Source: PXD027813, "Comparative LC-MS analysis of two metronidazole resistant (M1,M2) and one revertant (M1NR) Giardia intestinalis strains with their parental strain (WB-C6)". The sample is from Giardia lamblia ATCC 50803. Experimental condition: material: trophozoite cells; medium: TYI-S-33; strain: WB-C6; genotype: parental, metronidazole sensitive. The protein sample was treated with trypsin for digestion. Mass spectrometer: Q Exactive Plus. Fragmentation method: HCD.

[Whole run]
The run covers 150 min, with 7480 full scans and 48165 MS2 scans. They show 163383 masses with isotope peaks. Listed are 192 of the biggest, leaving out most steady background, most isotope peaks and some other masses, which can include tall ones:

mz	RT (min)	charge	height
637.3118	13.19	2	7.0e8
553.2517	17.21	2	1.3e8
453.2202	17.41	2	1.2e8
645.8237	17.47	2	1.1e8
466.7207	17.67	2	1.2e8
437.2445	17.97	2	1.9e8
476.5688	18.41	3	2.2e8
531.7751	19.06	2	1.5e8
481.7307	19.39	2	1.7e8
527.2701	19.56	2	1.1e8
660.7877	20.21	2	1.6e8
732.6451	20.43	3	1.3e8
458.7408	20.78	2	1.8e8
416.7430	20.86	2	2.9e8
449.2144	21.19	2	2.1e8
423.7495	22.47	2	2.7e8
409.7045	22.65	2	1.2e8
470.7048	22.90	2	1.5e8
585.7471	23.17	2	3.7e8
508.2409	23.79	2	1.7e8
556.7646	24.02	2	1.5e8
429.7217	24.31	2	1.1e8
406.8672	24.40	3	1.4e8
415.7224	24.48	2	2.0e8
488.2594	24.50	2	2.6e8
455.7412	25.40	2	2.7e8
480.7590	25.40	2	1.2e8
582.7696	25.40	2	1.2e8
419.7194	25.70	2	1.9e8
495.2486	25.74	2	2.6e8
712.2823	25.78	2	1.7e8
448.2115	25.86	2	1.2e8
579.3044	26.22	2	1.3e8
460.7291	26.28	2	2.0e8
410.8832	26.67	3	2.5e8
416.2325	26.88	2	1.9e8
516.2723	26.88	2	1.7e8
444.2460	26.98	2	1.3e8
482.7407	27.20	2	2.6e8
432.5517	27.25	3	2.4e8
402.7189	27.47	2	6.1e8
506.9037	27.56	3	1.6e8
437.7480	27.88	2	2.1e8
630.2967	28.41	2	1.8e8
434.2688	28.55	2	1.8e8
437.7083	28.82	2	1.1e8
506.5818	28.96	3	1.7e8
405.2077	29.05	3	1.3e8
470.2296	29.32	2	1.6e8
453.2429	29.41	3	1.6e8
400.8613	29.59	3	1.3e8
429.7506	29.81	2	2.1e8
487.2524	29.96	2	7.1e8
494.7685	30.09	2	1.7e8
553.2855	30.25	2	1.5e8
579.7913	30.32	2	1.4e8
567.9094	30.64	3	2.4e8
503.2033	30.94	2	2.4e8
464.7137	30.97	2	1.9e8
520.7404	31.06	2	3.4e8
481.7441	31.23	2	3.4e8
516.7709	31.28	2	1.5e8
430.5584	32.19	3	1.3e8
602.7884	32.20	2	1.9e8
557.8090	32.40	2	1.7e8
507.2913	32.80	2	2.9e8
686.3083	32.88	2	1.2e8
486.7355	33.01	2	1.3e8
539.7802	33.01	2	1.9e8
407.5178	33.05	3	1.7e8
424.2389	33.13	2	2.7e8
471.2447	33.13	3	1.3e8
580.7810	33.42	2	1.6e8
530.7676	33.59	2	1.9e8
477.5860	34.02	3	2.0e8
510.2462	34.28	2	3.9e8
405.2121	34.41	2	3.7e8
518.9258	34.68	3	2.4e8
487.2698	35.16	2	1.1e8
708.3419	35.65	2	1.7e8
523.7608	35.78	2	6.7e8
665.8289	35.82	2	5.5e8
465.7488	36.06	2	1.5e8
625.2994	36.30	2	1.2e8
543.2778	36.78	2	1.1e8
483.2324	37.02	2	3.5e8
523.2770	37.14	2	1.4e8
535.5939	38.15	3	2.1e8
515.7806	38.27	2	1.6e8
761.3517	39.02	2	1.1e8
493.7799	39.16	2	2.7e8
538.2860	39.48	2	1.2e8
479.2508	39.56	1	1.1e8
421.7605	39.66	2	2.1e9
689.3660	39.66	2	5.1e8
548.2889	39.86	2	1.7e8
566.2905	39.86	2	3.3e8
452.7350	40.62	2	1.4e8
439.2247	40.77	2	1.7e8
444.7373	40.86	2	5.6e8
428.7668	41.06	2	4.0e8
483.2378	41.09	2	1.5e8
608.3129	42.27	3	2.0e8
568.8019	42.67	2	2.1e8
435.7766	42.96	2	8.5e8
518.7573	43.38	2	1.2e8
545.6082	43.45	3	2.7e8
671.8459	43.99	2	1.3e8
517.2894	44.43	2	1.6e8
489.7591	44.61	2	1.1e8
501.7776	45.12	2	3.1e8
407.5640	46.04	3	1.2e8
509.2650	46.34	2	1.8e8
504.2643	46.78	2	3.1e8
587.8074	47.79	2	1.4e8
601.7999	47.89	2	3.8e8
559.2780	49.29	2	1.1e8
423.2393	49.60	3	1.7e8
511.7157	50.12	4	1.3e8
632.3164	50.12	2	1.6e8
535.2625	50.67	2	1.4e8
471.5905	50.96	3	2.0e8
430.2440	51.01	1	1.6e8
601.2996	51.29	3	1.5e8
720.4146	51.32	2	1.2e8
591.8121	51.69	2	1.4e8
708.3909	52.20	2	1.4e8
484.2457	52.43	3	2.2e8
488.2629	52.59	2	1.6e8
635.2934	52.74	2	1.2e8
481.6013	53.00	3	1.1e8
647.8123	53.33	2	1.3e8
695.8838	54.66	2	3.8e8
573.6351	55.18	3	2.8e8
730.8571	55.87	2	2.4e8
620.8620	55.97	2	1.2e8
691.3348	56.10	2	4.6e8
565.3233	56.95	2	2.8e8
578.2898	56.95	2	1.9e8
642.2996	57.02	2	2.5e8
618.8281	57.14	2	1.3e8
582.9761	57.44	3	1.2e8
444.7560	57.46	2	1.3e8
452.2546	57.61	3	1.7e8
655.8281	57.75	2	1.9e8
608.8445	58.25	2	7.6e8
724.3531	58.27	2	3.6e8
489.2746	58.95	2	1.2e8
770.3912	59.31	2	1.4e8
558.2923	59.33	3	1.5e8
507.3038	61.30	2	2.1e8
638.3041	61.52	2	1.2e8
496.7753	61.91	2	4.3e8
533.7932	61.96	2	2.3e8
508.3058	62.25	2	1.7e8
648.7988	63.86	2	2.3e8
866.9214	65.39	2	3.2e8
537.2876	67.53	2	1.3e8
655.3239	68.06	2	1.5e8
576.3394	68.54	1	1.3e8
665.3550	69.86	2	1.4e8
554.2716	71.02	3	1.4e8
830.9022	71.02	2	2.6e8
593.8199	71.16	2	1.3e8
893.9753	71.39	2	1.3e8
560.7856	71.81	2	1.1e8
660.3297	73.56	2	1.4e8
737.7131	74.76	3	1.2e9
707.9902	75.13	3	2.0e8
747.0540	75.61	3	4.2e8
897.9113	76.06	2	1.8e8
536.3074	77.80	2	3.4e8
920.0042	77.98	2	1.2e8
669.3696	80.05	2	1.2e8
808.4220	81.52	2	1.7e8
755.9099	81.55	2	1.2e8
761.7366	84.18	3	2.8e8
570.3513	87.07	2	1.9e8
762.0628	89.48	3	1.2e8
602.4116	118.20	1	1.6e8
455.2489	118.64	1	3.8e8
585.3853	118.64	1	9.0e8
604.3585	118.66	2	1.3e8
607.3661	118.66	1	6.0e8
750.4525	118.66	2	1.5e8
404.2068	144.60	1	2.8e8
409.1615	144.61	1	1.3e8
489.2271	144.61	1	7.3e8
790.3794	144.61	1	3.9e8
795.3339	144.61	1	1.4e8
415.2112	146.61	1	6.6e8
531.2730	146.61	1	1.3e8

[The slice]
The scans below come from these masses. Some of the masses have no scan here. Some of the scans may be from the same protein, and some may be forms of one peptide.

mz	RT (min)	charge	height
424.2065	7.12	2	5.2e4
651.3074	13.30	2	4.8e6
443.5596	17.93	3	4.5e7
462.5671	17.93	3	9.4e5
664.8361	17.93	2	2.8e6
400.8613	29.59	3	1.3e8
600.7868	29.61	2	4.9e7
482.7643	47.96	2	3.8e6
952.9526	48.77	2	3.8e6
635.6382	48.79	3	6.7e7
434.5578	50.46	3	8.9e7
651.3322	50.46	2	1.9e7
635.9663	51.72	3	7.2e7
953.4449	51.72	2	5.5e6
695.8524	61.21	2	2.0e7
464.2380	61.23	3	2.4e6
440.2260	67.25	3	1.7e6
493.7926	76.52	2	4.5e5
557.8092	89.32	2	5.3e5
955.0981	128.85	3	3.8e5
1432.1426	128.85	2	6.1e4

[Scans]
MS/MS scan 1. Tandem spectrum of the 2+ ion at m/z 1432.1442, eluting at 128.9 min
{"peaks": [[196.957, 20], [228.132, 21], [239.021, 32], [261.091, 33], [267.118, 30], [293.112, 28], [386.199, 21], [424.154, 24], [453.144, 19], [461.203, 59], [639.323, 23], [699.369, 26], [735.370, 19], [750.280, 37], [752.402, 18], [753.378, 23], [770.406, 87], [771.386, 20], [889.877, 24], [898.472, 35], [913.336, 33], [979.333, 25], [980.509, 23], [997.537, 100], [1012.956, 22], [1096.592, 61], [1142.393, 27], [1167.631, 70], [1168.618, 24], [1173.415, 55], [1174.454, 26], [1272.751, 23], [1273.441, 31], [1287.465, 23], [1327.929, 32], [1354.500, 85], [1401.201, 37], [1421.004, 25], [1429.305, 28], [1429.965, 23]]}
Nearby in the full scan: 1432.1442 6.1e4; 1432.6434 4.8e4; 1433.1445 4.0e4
Best hit: ASLNIDGVQVVAINDPFTDC[+57.0215]EYMEY (very likely)
Protein: Glyceraldehyde-3-phosphate dehydrogenase 1 (GAP1, P53429)
Matched peaks: 261.091 [internal ME]; 293.112 [y2-H2O]; 386.199 [b4]; 424.154 [y3-H2O]; 453.144 [internal C[+57.0215]EY]; 461.203 [internal DPFT]; 750.280 [internal PFTDC[+57.0215]E]; 752.402 [b8-H2O]; 753.378 [b8-NH3]; 770.406 [b8]; 898.472 [b9]; 980.509 [b10-NH3]; 997.537 [b10]; 1096.592 [b11]; 1167.631 [b12]; 1354.500 [y10]

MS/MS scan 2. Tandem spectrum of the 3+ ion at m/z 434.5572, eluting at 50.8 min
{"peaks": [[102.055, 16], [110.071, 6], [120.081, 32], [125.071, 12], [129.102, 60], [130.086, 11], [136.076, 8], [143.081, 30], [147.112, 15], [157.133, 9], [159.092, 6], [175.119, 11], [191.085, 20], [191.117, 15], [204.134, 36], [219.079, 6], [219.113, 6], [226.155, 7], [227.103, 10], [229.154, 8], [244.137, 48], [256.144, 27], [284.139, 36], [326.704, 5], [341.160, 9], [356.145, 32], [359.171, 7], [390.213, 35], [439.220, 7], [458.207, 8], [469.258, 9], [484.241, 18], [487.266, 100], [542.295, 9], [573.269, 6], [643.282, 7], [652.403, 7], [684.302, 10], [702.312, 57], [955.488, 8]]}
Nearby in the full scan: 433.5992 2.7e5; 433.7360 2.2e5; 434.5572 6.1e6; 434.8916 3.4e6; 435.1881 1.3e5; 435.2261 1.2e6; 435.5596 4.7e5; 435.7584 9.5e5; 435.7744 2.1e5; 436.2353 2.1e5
Best hit: SMKPEEIPWGK (near certain)
Protein: Glyceraldehyde-3-phosphate dehydrogenase 1 (GAP1, P53429)
Matched peaks: 102.055 [immonium E]; 129.102 [y1-H2O]; 130.086 [y1-NH3]; 147.112 [y1]; 159.092 [immonium W]; 191.085 [a2]; 204.134 [y2]; 219.079 [b2]; 226.155 [internal KP]; 227.103 [internal PE]; 244.137 [y4^2+]; 256.144 [internal PW-CO]; 284.139 [internal PW]; 341.160 [internal PWG]; 356.145 [internal PEE]; 390.213 [y3]; 469.258 [y4-H2O]; 484.241 [internal KPEE]; 487.266 [y4]; 542.295 [y9^2+]; 573.269 [b5]; 684.302 [b6-H2O]; 702.312 [b6]; 955.488 [y8]

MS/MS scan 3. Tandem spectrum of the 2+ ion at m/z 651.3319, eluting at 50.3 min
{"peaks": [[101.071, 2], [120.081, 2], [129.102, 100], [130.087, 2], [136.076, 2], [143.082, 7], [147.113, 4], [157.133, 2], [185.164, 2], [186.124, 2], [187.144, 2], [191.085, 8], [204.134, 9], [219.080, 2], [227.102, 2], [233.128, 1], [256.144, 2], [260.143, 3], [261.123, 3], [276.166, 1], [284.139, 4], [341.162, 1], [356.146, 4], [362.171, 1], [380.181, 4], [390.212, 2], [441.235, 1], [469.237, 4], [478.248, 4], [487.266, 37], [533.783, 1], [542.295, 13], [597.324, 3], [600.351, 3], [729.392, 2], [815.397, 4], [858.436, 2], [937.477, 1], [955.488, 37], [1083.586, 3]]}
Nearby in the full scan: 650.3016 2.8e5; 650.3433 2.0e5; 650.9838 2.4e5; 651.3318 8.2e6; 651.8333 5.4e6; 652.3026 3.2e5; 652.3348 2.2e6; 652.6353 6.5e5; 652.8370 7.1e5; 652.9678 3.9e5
The same neutral mass as scan 2, at another charge and at about the same time. Shared peaks include that scan's b2, y1, y2, y3, y4, y8 and y9^2+.
Best hit: SMKPEEIPWGK (near certain)
Protein: Glyceraldehyde-3-phosphate dehydrogenase 1 (GAP1, P53429)
Matched peaks: 129.102 [y1-H2O]; 130.087 [y1-NH3]; 147.113 [y1]; 186.124 [y2-H2O]; 191.085 [a2]; 204.134 [y2]; 219.080 [b2]; 227.102 [internal PE]; 256.144 [internal PW-CO]; 260.143 [internal MK]; 284.139 [internal PW]; 341.162 [internal PWG]; 356.146 [internal PEE]; 390.212 [y3]; 478.248 [y8^2+]; 487.266 [y4]; 533.783 [y9-NH3^2+]; 542.295 [y9^2+]; 600.351 [y5]; 729.392 [y6]; 815.397 [b7]; 858.436 [y7]; 937.477 [y8-H2O]; 955.488 [y8]; 1083.586 [y9]

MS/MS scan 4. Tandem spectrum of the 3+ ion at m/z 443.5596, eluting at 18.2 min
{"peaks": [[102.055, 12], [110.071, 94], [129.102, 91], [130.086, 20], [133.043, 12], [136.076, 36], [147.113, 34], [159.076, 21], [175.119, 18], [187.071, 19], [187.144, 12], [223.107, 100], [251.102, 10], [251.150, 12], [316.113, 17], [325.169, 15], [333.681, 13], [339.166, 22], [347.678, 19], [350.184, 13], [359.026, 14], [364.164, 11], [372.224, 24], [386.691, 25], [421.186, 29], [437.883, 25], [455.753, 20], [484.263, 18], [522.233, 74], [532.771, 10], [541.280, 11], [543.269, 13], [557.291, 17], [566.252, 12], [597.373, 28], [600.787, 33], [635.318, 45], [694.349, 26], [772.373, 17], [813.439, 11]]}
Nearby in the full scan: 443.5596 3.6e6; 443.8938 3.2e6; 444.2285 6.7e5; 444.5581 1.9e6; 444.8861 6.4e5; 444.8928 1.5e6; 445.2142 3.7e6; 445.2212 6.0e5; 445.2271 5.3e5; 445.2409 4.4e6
Best hit: KDAELHITGGC[+57.0215]K (near certain)
Protein: Glyceraldehyde-3-phosphate dehydrogenase 1 (GAP1, P53429)
Matched peaks: 102.055 [immonium E]; 110.071 [immonium H]; 129.102 [y1-H2O]; 130.086 [y1-NH3]; 133.043 [immonium C(cam)]; 147.113 [y1]; 159.076 [internal TG]; 187.071 [internal DA]; 251.150 [internal LH]; 316.113 [internal DAE]; 339.166 [b6-NH3^2+]; 347.678 [b6^2+]; 364.164 [y3]; 386.691 [y7^2+]; 421.186 [y4]; 437.883 [p-NH3^3+]; 522.233 [y5]; 543.269 [y10^2+]; 557.291 [b5]; 600.787 [y11^2+]; 635.318 [y6]; 694.349 [b6]; 772.373 [y7]

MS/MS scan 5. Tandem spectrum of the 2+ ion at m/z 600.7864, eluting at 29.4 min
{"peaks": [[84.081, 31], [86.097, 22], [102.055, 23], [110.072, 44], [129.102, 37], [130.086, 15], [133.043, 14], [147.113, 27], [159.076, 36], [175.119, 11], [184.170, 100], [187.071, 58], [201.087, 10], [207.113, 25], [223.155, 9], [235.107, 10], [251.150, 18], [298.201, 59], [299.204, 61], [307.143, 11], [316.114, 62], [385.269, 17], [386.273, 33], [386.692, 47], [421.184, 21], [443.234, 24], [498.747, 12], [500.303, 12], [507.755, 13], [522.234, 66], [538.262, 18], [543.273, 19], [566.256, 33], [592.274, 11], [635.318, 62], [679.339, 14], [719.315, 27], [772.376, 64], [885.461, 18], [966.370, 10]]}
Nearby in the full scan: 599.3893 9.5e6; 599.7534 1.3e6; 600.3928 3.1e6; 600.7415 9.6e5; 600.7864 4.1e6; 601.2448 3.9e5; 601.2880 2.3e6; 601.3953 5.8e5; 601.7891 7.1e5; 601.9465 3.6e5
Relative to scan 4, the neutral mass is about 128.10 Da lighter. The peaks in common include scan 4's y1, y4, y5, y6, y7, y7^2+ and y10^2+. Shifted by that mass: scan 4's b6 to 566.256 (b5 here).
Best hit: DAELHITGGC[+57.0215]K (near certain)
Protein: Glyceraldehyde-3-phosphate dehydrogenase 1 (GAP1, P53429)
Matched peaks: 84.081 [immonium K-NH3]; 86.097 [immonium L/I]; 102.055 [immonium E]; 110.072 [immonium H]; 129.102 [y1-H2O]; 130.086 [y1-NH3]; 133.043 [immonium C(cam)]; 147.113 [y1]; 159.076 [a2]; 187.071 [b2]; 201.087 [internal AE]; 223.155 [internal LH-CO]; 251.150 [internal LH]; 307.143 [y2]; 316.114 [b3]; 386.692 [y7^2+]; 421.184 [y4]; 443.234 [y8^2+]; 498.747 [y9-H2O^2+]; 507.755 [y9^2+]; 522.234 [y5]; 538.262 [a5]; 543.273 [y10^2+]; 566.256 [b5]; 592.274 [p-NH3^2+]; 635.318 [y6]; 679.339 [b6]; 772.376 [y7]; 885.461 [y8]

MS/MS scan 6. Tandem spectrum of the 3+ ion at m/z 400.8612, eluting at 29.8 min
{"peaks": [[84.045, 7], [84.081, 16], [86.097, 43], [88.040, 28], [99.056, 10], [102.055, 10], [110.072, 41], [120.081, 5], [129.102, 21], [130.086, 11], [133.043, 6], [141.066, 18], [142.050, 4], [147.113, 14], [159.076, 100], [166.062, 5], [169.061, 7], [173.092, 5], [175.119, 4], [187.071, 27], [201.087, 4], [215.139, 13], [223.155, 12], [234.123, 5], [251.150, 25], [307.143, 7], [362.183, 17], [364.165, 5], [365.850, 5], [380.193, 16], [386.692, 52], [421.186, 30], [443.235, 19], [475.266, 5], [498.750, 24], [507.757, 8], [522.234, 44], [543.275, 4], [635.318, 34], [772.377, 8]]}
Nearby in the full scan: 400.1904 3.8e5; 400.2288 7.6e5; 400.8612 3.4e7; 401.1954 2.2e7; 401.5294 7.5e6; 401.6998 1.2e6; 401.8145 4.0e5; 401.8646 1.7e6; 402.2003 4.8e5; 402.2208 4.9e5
The same neutral mass as scan 5, in a different charge state and at about the same time. Shared peaks include that scan's y4, y5, y6, y7, y7^2+, y8^2+, y9^2+ and y10^2+.
Best hit: DAELHITGGC[+57.0215]K (near certain)
Protein: Glyceraldehyde-3-phosphate dehydrogenase 1 (GAP1, P53429)
Matched peaks: 84.045 [immonium E-H2O]; 84.081 [immonium K-NH3]; 86.097 [immonium L/I]; 88.040 [a1]; 102.055 [immonium E]; 110.072 [immonium H]; 129.102 [y1-H2O]; 130.086 [y1-NH3]; 133.043 [immonium C(cam)]; 147.113 [y1]; 159.076 [a2]; 169.061 [b2-H2O]; 173.092 [internal AE-CO]; 187.071 [b2]; 201.087 [internal AE]; 215.139 [internal IT]; 223.155 [internal LH-CO]; 251.150 [internal LH]; 307.143 [y2]; 362.183 [internal ELH-H2O]; 364.165 [y3]; 380.193 [internal ELH]; 386.692 [y7^2+]; 421.186 [y4]; 443.235 [y8^2+]; 498.750 [y9-H2O^2+]; 507.757 [y9^2+]; 522.234 [y5]; 543.275 [y10^2+]; 635.318 [y6]; 772.377 [y7]

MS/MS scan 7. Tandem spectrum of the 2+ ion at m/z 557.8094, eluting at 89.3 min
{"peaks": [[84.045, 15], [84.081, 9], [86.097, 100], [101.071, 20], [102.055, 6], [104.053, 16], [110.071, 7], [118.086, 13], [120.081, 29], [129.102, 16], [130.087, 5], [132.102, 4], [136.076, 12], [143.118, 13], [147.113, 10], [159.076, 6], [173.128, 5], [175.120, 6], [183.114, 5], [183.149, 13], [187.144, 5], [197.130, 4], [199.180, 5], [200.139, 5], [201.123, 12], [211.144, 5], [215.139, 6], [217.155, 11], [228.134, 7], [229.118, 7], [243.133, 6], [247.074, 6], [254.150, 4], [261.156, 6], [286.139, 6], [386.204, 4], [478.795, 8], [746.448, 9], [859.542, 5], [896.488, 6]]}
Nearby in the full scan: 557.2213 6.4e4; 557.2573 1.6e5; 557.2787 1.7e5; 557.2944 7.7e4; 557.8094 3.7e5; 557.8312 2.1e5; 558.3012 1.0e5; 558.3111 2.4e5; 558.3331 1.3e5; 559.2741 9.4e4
Best hit: ASLNIDGVQVV (likely)
Protein: Glyceraldehyde-3-phosphate dehydrogenase 1 (GAP1, P53429), if the peptide is right
Matched peaks: 84.045 [immonium Q-NH3]; 86.097 [immonium L/I]; 101.071 [immonium Q]; 118.086 [y1]; 159.076 [b2]; 217.155 [y2]; 254.150 [b3-H2O]; 286.139 [internal IDG]; 386.204 [b4]

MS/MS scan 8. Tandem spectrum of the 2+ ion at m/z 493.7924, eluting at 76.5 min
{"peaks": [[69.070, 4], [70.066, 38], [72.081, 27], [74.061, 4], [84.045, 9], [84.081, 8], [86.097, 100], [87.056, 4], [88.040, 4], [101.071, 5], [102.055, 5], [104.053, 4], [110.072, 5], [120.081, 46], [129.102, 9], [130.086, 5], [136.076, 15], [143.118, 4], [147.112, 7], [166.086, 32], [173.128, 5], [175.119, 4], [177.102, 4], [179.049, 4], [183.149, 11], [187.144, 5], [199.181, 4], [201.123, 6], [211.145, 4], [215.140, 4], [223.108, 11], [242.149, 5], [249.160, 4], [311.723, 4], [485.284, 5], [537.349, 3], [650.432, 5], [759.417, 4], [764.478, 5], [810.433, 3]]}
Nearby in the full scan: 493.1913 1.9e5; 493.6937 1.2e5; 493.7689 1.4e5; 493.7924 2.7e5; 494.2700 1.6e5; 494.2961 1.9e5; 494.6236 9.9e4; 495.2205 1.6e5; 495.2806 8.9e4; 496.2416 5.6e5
Best hit: PIRLGINGF (near certain)
Protein: Glyceraldehyde-3-phosphate dehydrogenase 1 (GAP1, P53429)
Matched peaks: 70.066 [immonium P]; 86.097 [immonium L/I]; 87.056 [immonium N]; 120.081 [immonium F]; 166.086 [y1]; 183.149 [a2]; 211.145 [b2]; 223.108 [y2]; 485.284 [p-NH3^2+]; 537.349 [b5]; 650.432 [b6]; 759.417 [y7-NH3]; 764.478 [b7]

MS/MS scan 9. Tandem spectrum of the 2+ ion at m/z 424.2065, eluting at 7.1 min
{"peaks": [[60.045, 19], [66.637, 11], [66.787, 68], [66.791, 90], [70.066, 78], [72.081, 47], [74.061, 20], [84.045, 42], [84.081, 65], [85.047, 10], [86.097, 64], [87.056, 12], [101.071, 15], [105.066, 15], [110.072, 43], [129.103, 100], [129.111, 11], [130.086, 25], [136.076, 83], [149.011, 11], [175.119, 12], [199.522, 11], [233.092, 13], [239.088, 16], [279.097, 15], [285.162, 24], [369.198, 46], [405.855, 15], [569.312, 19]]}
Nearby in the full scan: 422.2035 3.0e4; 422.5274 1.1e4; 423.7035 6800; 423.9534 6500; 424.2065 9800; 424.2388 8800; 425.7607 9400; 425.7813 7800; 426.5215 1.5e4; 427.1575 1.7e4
Best hit: unassigned

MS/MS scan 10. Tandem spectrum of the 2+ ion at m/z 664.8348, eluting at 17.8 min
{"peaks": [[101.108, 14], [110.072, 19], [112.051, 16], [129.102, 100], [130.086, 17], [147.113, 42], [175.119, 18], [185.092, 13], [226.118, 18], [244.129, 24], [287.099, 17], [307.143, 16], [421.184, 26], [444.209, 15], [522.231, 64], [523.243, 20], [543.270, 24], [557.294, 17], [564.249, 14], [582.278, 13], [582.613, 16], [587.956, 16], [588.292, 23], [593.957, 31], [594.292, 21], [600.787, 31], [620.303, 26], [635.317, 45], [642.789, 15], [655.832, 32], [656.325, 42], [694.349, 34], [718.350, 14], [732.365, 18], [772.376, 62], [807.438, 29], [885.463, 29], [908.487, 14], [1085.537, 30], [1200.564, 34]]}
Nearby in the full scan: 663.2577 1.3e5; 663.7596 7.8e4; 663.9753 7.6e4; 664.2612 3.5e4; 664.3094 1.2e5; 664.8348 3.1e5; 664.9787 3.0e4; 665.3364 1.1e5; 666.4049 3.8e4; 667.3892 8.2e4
The same neutral mass as scan 4, in a different charge state and at about the same time. Shared peaks include scan 4's b6, y1, y4, y5, y6, y7, y10^2+ and y11^2+.
Best hit: KDAELHITGGC[+57.0215]K (near certain)
Protein: Glyceraldehyde-3-phosphate dehydrogenase 1 (GAP1, P53429)
Matched peaks: 101.108 [a1]; 110.072 [immonium H]; 129.102 [y1-H2O]; 130.086 [y1-NH3]; 147.113 [y1]; 226.118 [b2-H2O]; 244.129 [b2]; 307.143 [y2]; 421.184 [y4]; 444.209 [b4]; 522.231 [y5]; 543.270 [y10^2+]; 557.294 [b5]; 600.787 [y11^2+]; 635.317 [y6]; 655.832 [p-H2O^2+]; 656.325 [p-NH3^2+]; 694.349 [b6]; 772.376 [y7]; 807.438 [b7]; 885.463 [y8]; 908.487 [b8]; 1085.537 [y10]; 1200.564 [y11]

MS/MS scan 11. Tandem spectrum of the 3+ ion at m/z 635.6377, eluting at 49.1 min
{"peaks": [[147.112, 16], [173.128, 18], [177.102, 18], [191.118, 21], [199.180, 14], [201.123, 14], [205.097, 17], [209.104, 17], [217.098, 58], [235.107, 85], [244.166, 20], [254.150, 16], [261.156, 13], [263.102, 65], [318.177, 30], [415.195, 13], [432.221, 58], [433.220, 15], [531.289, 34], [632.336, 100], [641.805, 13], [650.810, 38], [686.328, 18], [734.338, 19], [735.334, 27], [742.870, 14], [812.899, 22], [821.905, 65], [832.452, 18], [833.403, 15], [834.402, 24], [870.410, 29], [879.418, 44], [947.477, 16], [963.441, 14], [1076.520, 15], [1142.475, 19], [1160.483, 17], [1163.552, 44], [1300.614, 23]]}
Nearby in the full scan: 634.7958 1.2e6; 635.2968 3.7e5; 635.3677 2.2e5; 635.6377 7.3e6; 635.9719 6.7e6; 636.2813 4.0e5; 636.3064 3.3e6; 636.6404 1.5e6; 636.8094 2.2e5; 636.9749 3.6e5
Best hit: FDGTIAHSEDSITVNGNK (near certain)
Protein: Glyceraldehyde-3-phosphate dehydrogenase 1 (GAP1, P53429)
Matched peaks: 147.112 [y1]; 173.128 [internal SI-CO]; 201.123 [internal SI]; 209.104 [internal AH]; 235.107 [a2]; 261.156 [y2]; 263.102 [b2]; 318.177 [y3]; 415.195 [b8^2+]; 432.221 [y4]; 531.289 [y5]; 632.336 [y6]; 641.805 [y12-H2O^2+]; 650.810 [y12^2+]; 686.328 [y13^2+]; 742.870 [y14^2+]; 812.899 [y16-H2O^2+]; 821.905 [y16^2+]; 832.452 [y8]; 870.410 [y17-H2O^2+]; 879.418 [y17^2+]; 947.477 [y9]; 1076.520 [y10]; 1142.475 [b11-H2O]; 1160.483 [b11]; 1163.552 [y11]; 1300.614 [y12]

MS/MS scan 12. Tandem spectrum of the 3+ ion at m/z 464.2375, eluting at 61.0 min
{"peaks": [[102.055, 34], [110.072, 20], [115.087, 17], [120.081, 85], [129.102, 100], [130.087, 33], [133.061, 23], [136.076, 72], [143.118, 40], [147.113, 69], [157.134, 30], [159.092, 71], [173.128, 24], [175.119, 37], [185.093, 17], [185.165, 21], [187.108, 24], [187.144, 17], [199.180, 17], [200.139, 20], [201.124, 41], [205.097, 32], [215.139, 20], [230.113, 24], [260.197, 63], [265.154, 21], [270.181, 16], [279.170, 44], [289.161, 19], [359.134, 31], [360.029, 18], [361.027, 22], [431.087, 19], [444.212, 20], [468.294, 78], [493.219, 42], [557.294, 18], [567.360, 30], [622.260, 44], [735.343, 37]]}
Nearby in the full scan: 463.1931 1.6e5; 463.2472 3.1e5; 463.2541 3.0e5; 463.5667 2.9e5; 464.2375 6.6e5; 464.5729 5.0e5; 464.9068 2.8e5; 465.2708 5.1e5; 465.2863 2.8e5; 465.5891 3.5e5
Best hit: TQVDIVLEC[+57.0215]TGR (near certain)
Protein: Glyceraldehyde-3-phosphate dehydrogenase 1 (GAP1, P53429)
Matched peaks: 102.055 [immonium E]; 175.119 [y1]; 230.113 [b2]; 444.212 [b4]; 493.219 [y4]; 557.294 [b5]; 622.260 [y5]; 735.343 [y6]

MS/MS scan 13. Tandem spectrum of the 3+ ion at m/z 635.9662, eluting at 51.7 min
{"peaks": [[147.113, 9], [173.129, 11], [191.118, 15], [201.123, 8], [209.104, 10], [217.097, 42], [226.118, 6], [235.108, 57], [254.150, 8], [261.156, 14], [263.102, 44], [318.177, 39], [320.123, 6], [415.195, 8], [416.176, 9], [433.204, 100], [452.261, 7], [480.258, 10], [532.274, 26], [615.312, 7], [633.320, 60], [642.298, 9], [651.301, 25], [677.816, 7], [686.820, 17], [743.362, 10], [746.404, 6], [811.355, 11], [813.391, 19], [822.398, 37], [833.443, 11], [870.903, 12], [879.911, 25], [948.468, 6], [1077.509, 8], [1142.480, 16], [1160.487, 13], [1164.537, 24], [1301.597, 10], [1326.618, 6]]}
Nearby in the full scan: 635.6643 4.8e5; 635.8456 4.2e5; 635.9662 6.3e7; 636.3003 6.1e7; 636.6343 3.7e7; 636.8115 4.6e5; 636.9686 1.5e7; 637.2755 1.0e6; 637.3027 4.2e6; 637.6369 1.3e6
Against scan 11, this peptide measures about 0.99 Da heavier. The peaks in common include that scan's b2, b8^2+, b11, y1, y2 and y3. Shifted by that mass: scan 11's y4 to 433.204, y5 to 532.274, y6 to 633.320, y8 to 833.443, y9 to 948.468.
Best hit: FDGTIAHSEDSITVN[+0.9840]GNK (near certain)
Protein: Glyceraldehyde-3-phosphate dehydrogenase 1 (GAP1, P53429)
Matched peaks: 147.113 [y1]; 173.129 [internal SI-CO]; 201.123 [internal SI]; 209.104 [internal AH]; 235.108 [a2]; 261.156 [y2]; 263.102 [b2]; 318.177 [y3]; 320.123 [b3]; 415.195 [b8^2+]; 416.176 [y4-NH3]; 433.204 [y4]; 532.274 [y5]; 615.312 [y6-H2O]; 633.320 [y6]; 642.298 [y12-H2O^2+]; 651.301 [y12^2+]; 677.816 [y13-H2O^2+]; 686.820 [y13^2+]; 743.362 [y14^2+]; 746.404 [y7]; 813.391 [y16-H2O^2+]; 822.398 [y16^2+]; 833.443 [y8]; 870.903 [y17-H2O^2+]; 879.911 [y17^2+]; 948.468 [y9]; 1077.509 [y10]; 1142.480 [b11-H2O]; 1160.487 [b11]; 1164.537 [y11]; 1301.597 [y12]

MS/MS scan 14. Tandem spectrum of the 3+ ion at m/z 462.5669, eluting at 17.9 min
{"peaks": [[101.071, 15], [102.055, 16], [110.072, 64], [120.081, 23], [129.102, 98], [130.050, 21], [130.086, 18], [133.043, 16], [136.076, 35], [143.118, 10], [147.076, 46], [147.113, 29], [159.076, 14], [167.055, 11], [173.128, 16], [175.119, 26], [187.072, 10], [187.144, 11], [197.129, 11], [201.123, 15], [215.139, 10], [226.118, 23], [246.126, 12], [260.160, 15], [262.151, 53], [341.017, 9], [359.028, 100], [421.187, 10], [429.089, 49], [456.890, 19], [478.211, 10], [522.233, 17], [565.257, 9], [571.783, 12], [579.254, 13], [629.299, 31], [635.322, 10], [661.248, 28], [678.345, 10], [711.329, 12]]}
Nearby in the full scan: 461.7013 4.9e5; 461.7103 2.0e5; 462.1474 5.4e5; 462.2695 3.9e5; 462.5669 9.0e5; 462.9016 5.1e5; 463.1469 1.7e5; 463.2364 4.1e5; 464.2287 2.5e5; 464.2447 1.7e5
Compared with scan 4, this peptide measures about 57.02 Da heavier. Recurring here: that scan's y1, y4, y5 and y6. Moved by the same mass, divided by the ion's charge: that scan's y10^2+ to 571.783, y11^2+ to 629.299.
Best hit: KDAELH[+57.0215]ITGGC[+57.0215]K (toss-up); alternatively KDAE[+57.0215]LHITGGC[+57.0215]K (long shot)
Localization is not certain.
Protein: Glyceraldehyde-3-phosphate dehydrogenase 1 (GAP1, P53429), if the peptide is right
Matched peaks (top candidate): 102.055 [immonium E]; 110.072 [immonium H]; 129.102 [y1-H2O]; 130.086 [y1-NH3]; 133.043 [immonium C(cam)]; 147.113 [y1]; 226.118 [b2-H2O]; 421.187 [y4]; 456.890 [p-NH3^3+]; 522.233 [y5]; 571.783 [y10^2+]; 629.299 [y11^2+]; 635.322 [y6]

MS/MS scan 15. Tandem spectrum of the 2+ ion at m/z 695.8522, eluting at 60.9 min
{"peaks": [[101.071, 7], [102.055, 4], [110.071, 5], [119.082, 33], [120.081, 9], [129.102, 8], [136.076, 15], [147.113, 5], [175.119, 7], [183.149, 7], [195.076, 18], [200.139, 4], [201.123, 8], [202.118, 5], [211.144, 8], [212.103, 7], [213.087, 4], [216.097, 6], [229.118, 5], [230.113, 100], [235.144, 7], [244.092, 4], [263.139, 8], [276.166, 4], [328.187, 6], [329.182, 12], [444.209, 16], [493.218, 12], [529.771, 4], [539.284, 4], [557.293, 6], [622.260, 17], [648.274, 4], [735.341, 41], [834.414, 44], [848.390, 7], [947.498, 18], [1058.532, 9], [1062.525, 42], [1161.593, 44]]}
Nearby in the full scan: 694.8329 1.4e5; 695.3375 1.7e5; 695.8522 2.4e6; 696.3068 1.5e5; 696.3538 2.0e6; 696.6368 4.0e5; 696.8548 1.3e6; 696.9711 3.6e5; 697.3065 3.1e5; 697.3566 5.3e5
The same neutral mass as scan 12, at another charge and at about the same time. Recurring here: that scan's b2, b4, b5, y1, y4, y5 and y6.
Best hit: TQVDIVLEC[+57.0215]TGR (near certain)
Protein: Glyceraldehyde-3-phosphate dehydrogenase 1 (GAP1, P53429)
Matched peaks: 101.071 [immonium Q]; 102.055 [immonium E]; 175.119 [y1]; 201.123 [internal DI-CO]; 202.118 [a2]; 212.103 [b2-H2O]; 213.087 [b2-NH3]; 229.118 [internal DI]; 230.113 [b2]; 328.187 [internal VDI]; 329.182 [b3]; 444.209 [b4]; 493.218 [y4]; 539.284 [b5-H2O]; 557.293 [b5]; 622.260 [y5]; 735.341 [y6]; 834.414 [y7]; 947.498 [y8]; 1062.525 [y9]; 1161.593 [y10]

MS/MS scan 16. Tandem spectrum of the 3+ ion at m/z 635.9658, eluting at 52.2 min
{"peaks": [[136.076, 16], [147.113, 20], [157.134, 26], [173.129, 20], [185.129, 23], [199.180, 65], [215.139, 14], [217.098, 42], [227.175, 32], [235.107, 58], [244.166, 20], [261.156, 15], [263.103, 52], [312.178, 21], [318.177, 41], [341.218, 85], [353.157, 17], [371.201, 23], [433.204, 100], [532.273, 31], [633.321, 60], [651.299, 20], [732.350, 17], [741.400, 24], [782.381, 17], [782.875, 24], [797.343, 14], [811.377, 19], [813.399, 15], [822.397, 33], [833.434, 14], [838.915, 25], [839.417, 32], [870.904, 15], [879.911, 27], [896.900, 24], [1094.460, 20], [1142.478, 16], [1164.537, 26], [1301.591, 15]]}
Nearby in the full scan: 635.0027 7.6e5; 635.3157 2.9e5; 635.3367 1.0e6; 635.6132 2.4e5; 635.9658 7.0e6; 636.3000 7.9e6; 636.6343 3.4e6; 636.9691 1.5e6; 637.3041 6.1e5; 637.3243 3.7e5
The same precursor as scan 13. The peaks in common include scan 13's y5, y6, y8, y11, y12, y12^2+, y16^2+ and y17^2+.
Best hit: FDGTIAHSEDSITVN[+0.9840]GNK (near certain)
Protein: Glyceraldehyde-3-phosphate dehydrogenase 1 (GAP1, P53429)
Matched peaks: 147.113 [y1]; 157.134 [internal IA-CO]; 185.129 [internal IA]; 215.139 [internal TI]; 235.107 [a2]; 261.156 [y2]; 263.103 [b2]; 318.177 [y3]; 433.204 [y4]; 532.273 [y5]; 633.321 [y6]; 651.299 [y12^2+]; 811.377 [b8-H2O]; 813.399 [y16-H2O^2+]; 822.397 [y16^2+]; 833.434 [y8]; 870.904 [y17-H2O^2+]; 879.911 [y17^2+]; 1142.478 [b11-H2O]; 1164.537 [y11]; 1301.591 [y12]

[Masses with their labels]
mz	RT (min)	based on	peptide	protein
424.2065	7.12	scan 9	unassigned	-
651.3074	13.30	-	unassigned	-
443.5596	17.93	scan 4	KDAELHITGGC[+57.0215]K	GAP1
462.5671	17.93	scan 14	KDAELH[+57.0215]ITGGC[+57.0215]K (uncertain)	GAP1, if the peptide is right
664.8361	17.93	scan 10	KDAELHITGGC[+57.0215]K	GAP1
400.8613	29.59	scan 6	DAELHITGGC[+57.0215]K	GAP1
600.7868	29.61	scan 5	DAELHITGGC[+57.0215]K	GAP1
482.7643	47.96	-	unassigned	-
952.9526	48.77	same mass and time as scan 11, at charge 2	FDGTIAHSEDSITVNGNK	GAP1
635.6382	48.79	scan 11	FDGTIAHSEDSITVNGNK	GAP1
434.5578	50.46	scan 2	SMKPEEIPWGK	GAP1
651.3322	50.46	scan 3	SMKPEEIPWGK	GAP1
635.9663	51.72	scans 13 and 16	FDGTIAHSEDSITVN[+0.9840]GNK	GAP1
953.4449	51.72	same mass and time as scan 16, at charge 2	FDGTIAHSEDSITVN[+0.9840]GNK	GAP1
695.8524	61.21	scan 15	TQVDIVLEC[+57.0215]TGR	GAP1
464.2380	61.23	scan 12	TQVDIVLEC[+57.0215]TGR	GAP1
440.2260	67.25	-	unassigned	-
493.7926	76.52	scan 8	PIRLGINGF	GAP1
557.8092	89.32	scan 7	ASLNIDGVQVV (uncertain)	GAP1, if the peptide is right
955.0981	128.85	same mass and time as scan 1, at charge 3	ASLNIDGVQVVAINDPFTDC[+57.0215]EYMEY	GAP1
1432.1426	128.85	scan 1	ASLNIDGVQVVAINDPFTDC[+57.0215]EYMEY	GAP1

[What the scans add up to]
- Scans 1, 2, 3, 4, 5, 6, 8, 10, 11, 12, 13, 15 and 16: 7 peptides of Glyceraldehyde-3-phosphate dehydrogenase 1 (GAP1, P53429). These scans cover residues 2-10, 20-44, 55-72, 78-100 and 105-116 of its 337 residues. Scans 7 and 14 may belong here too.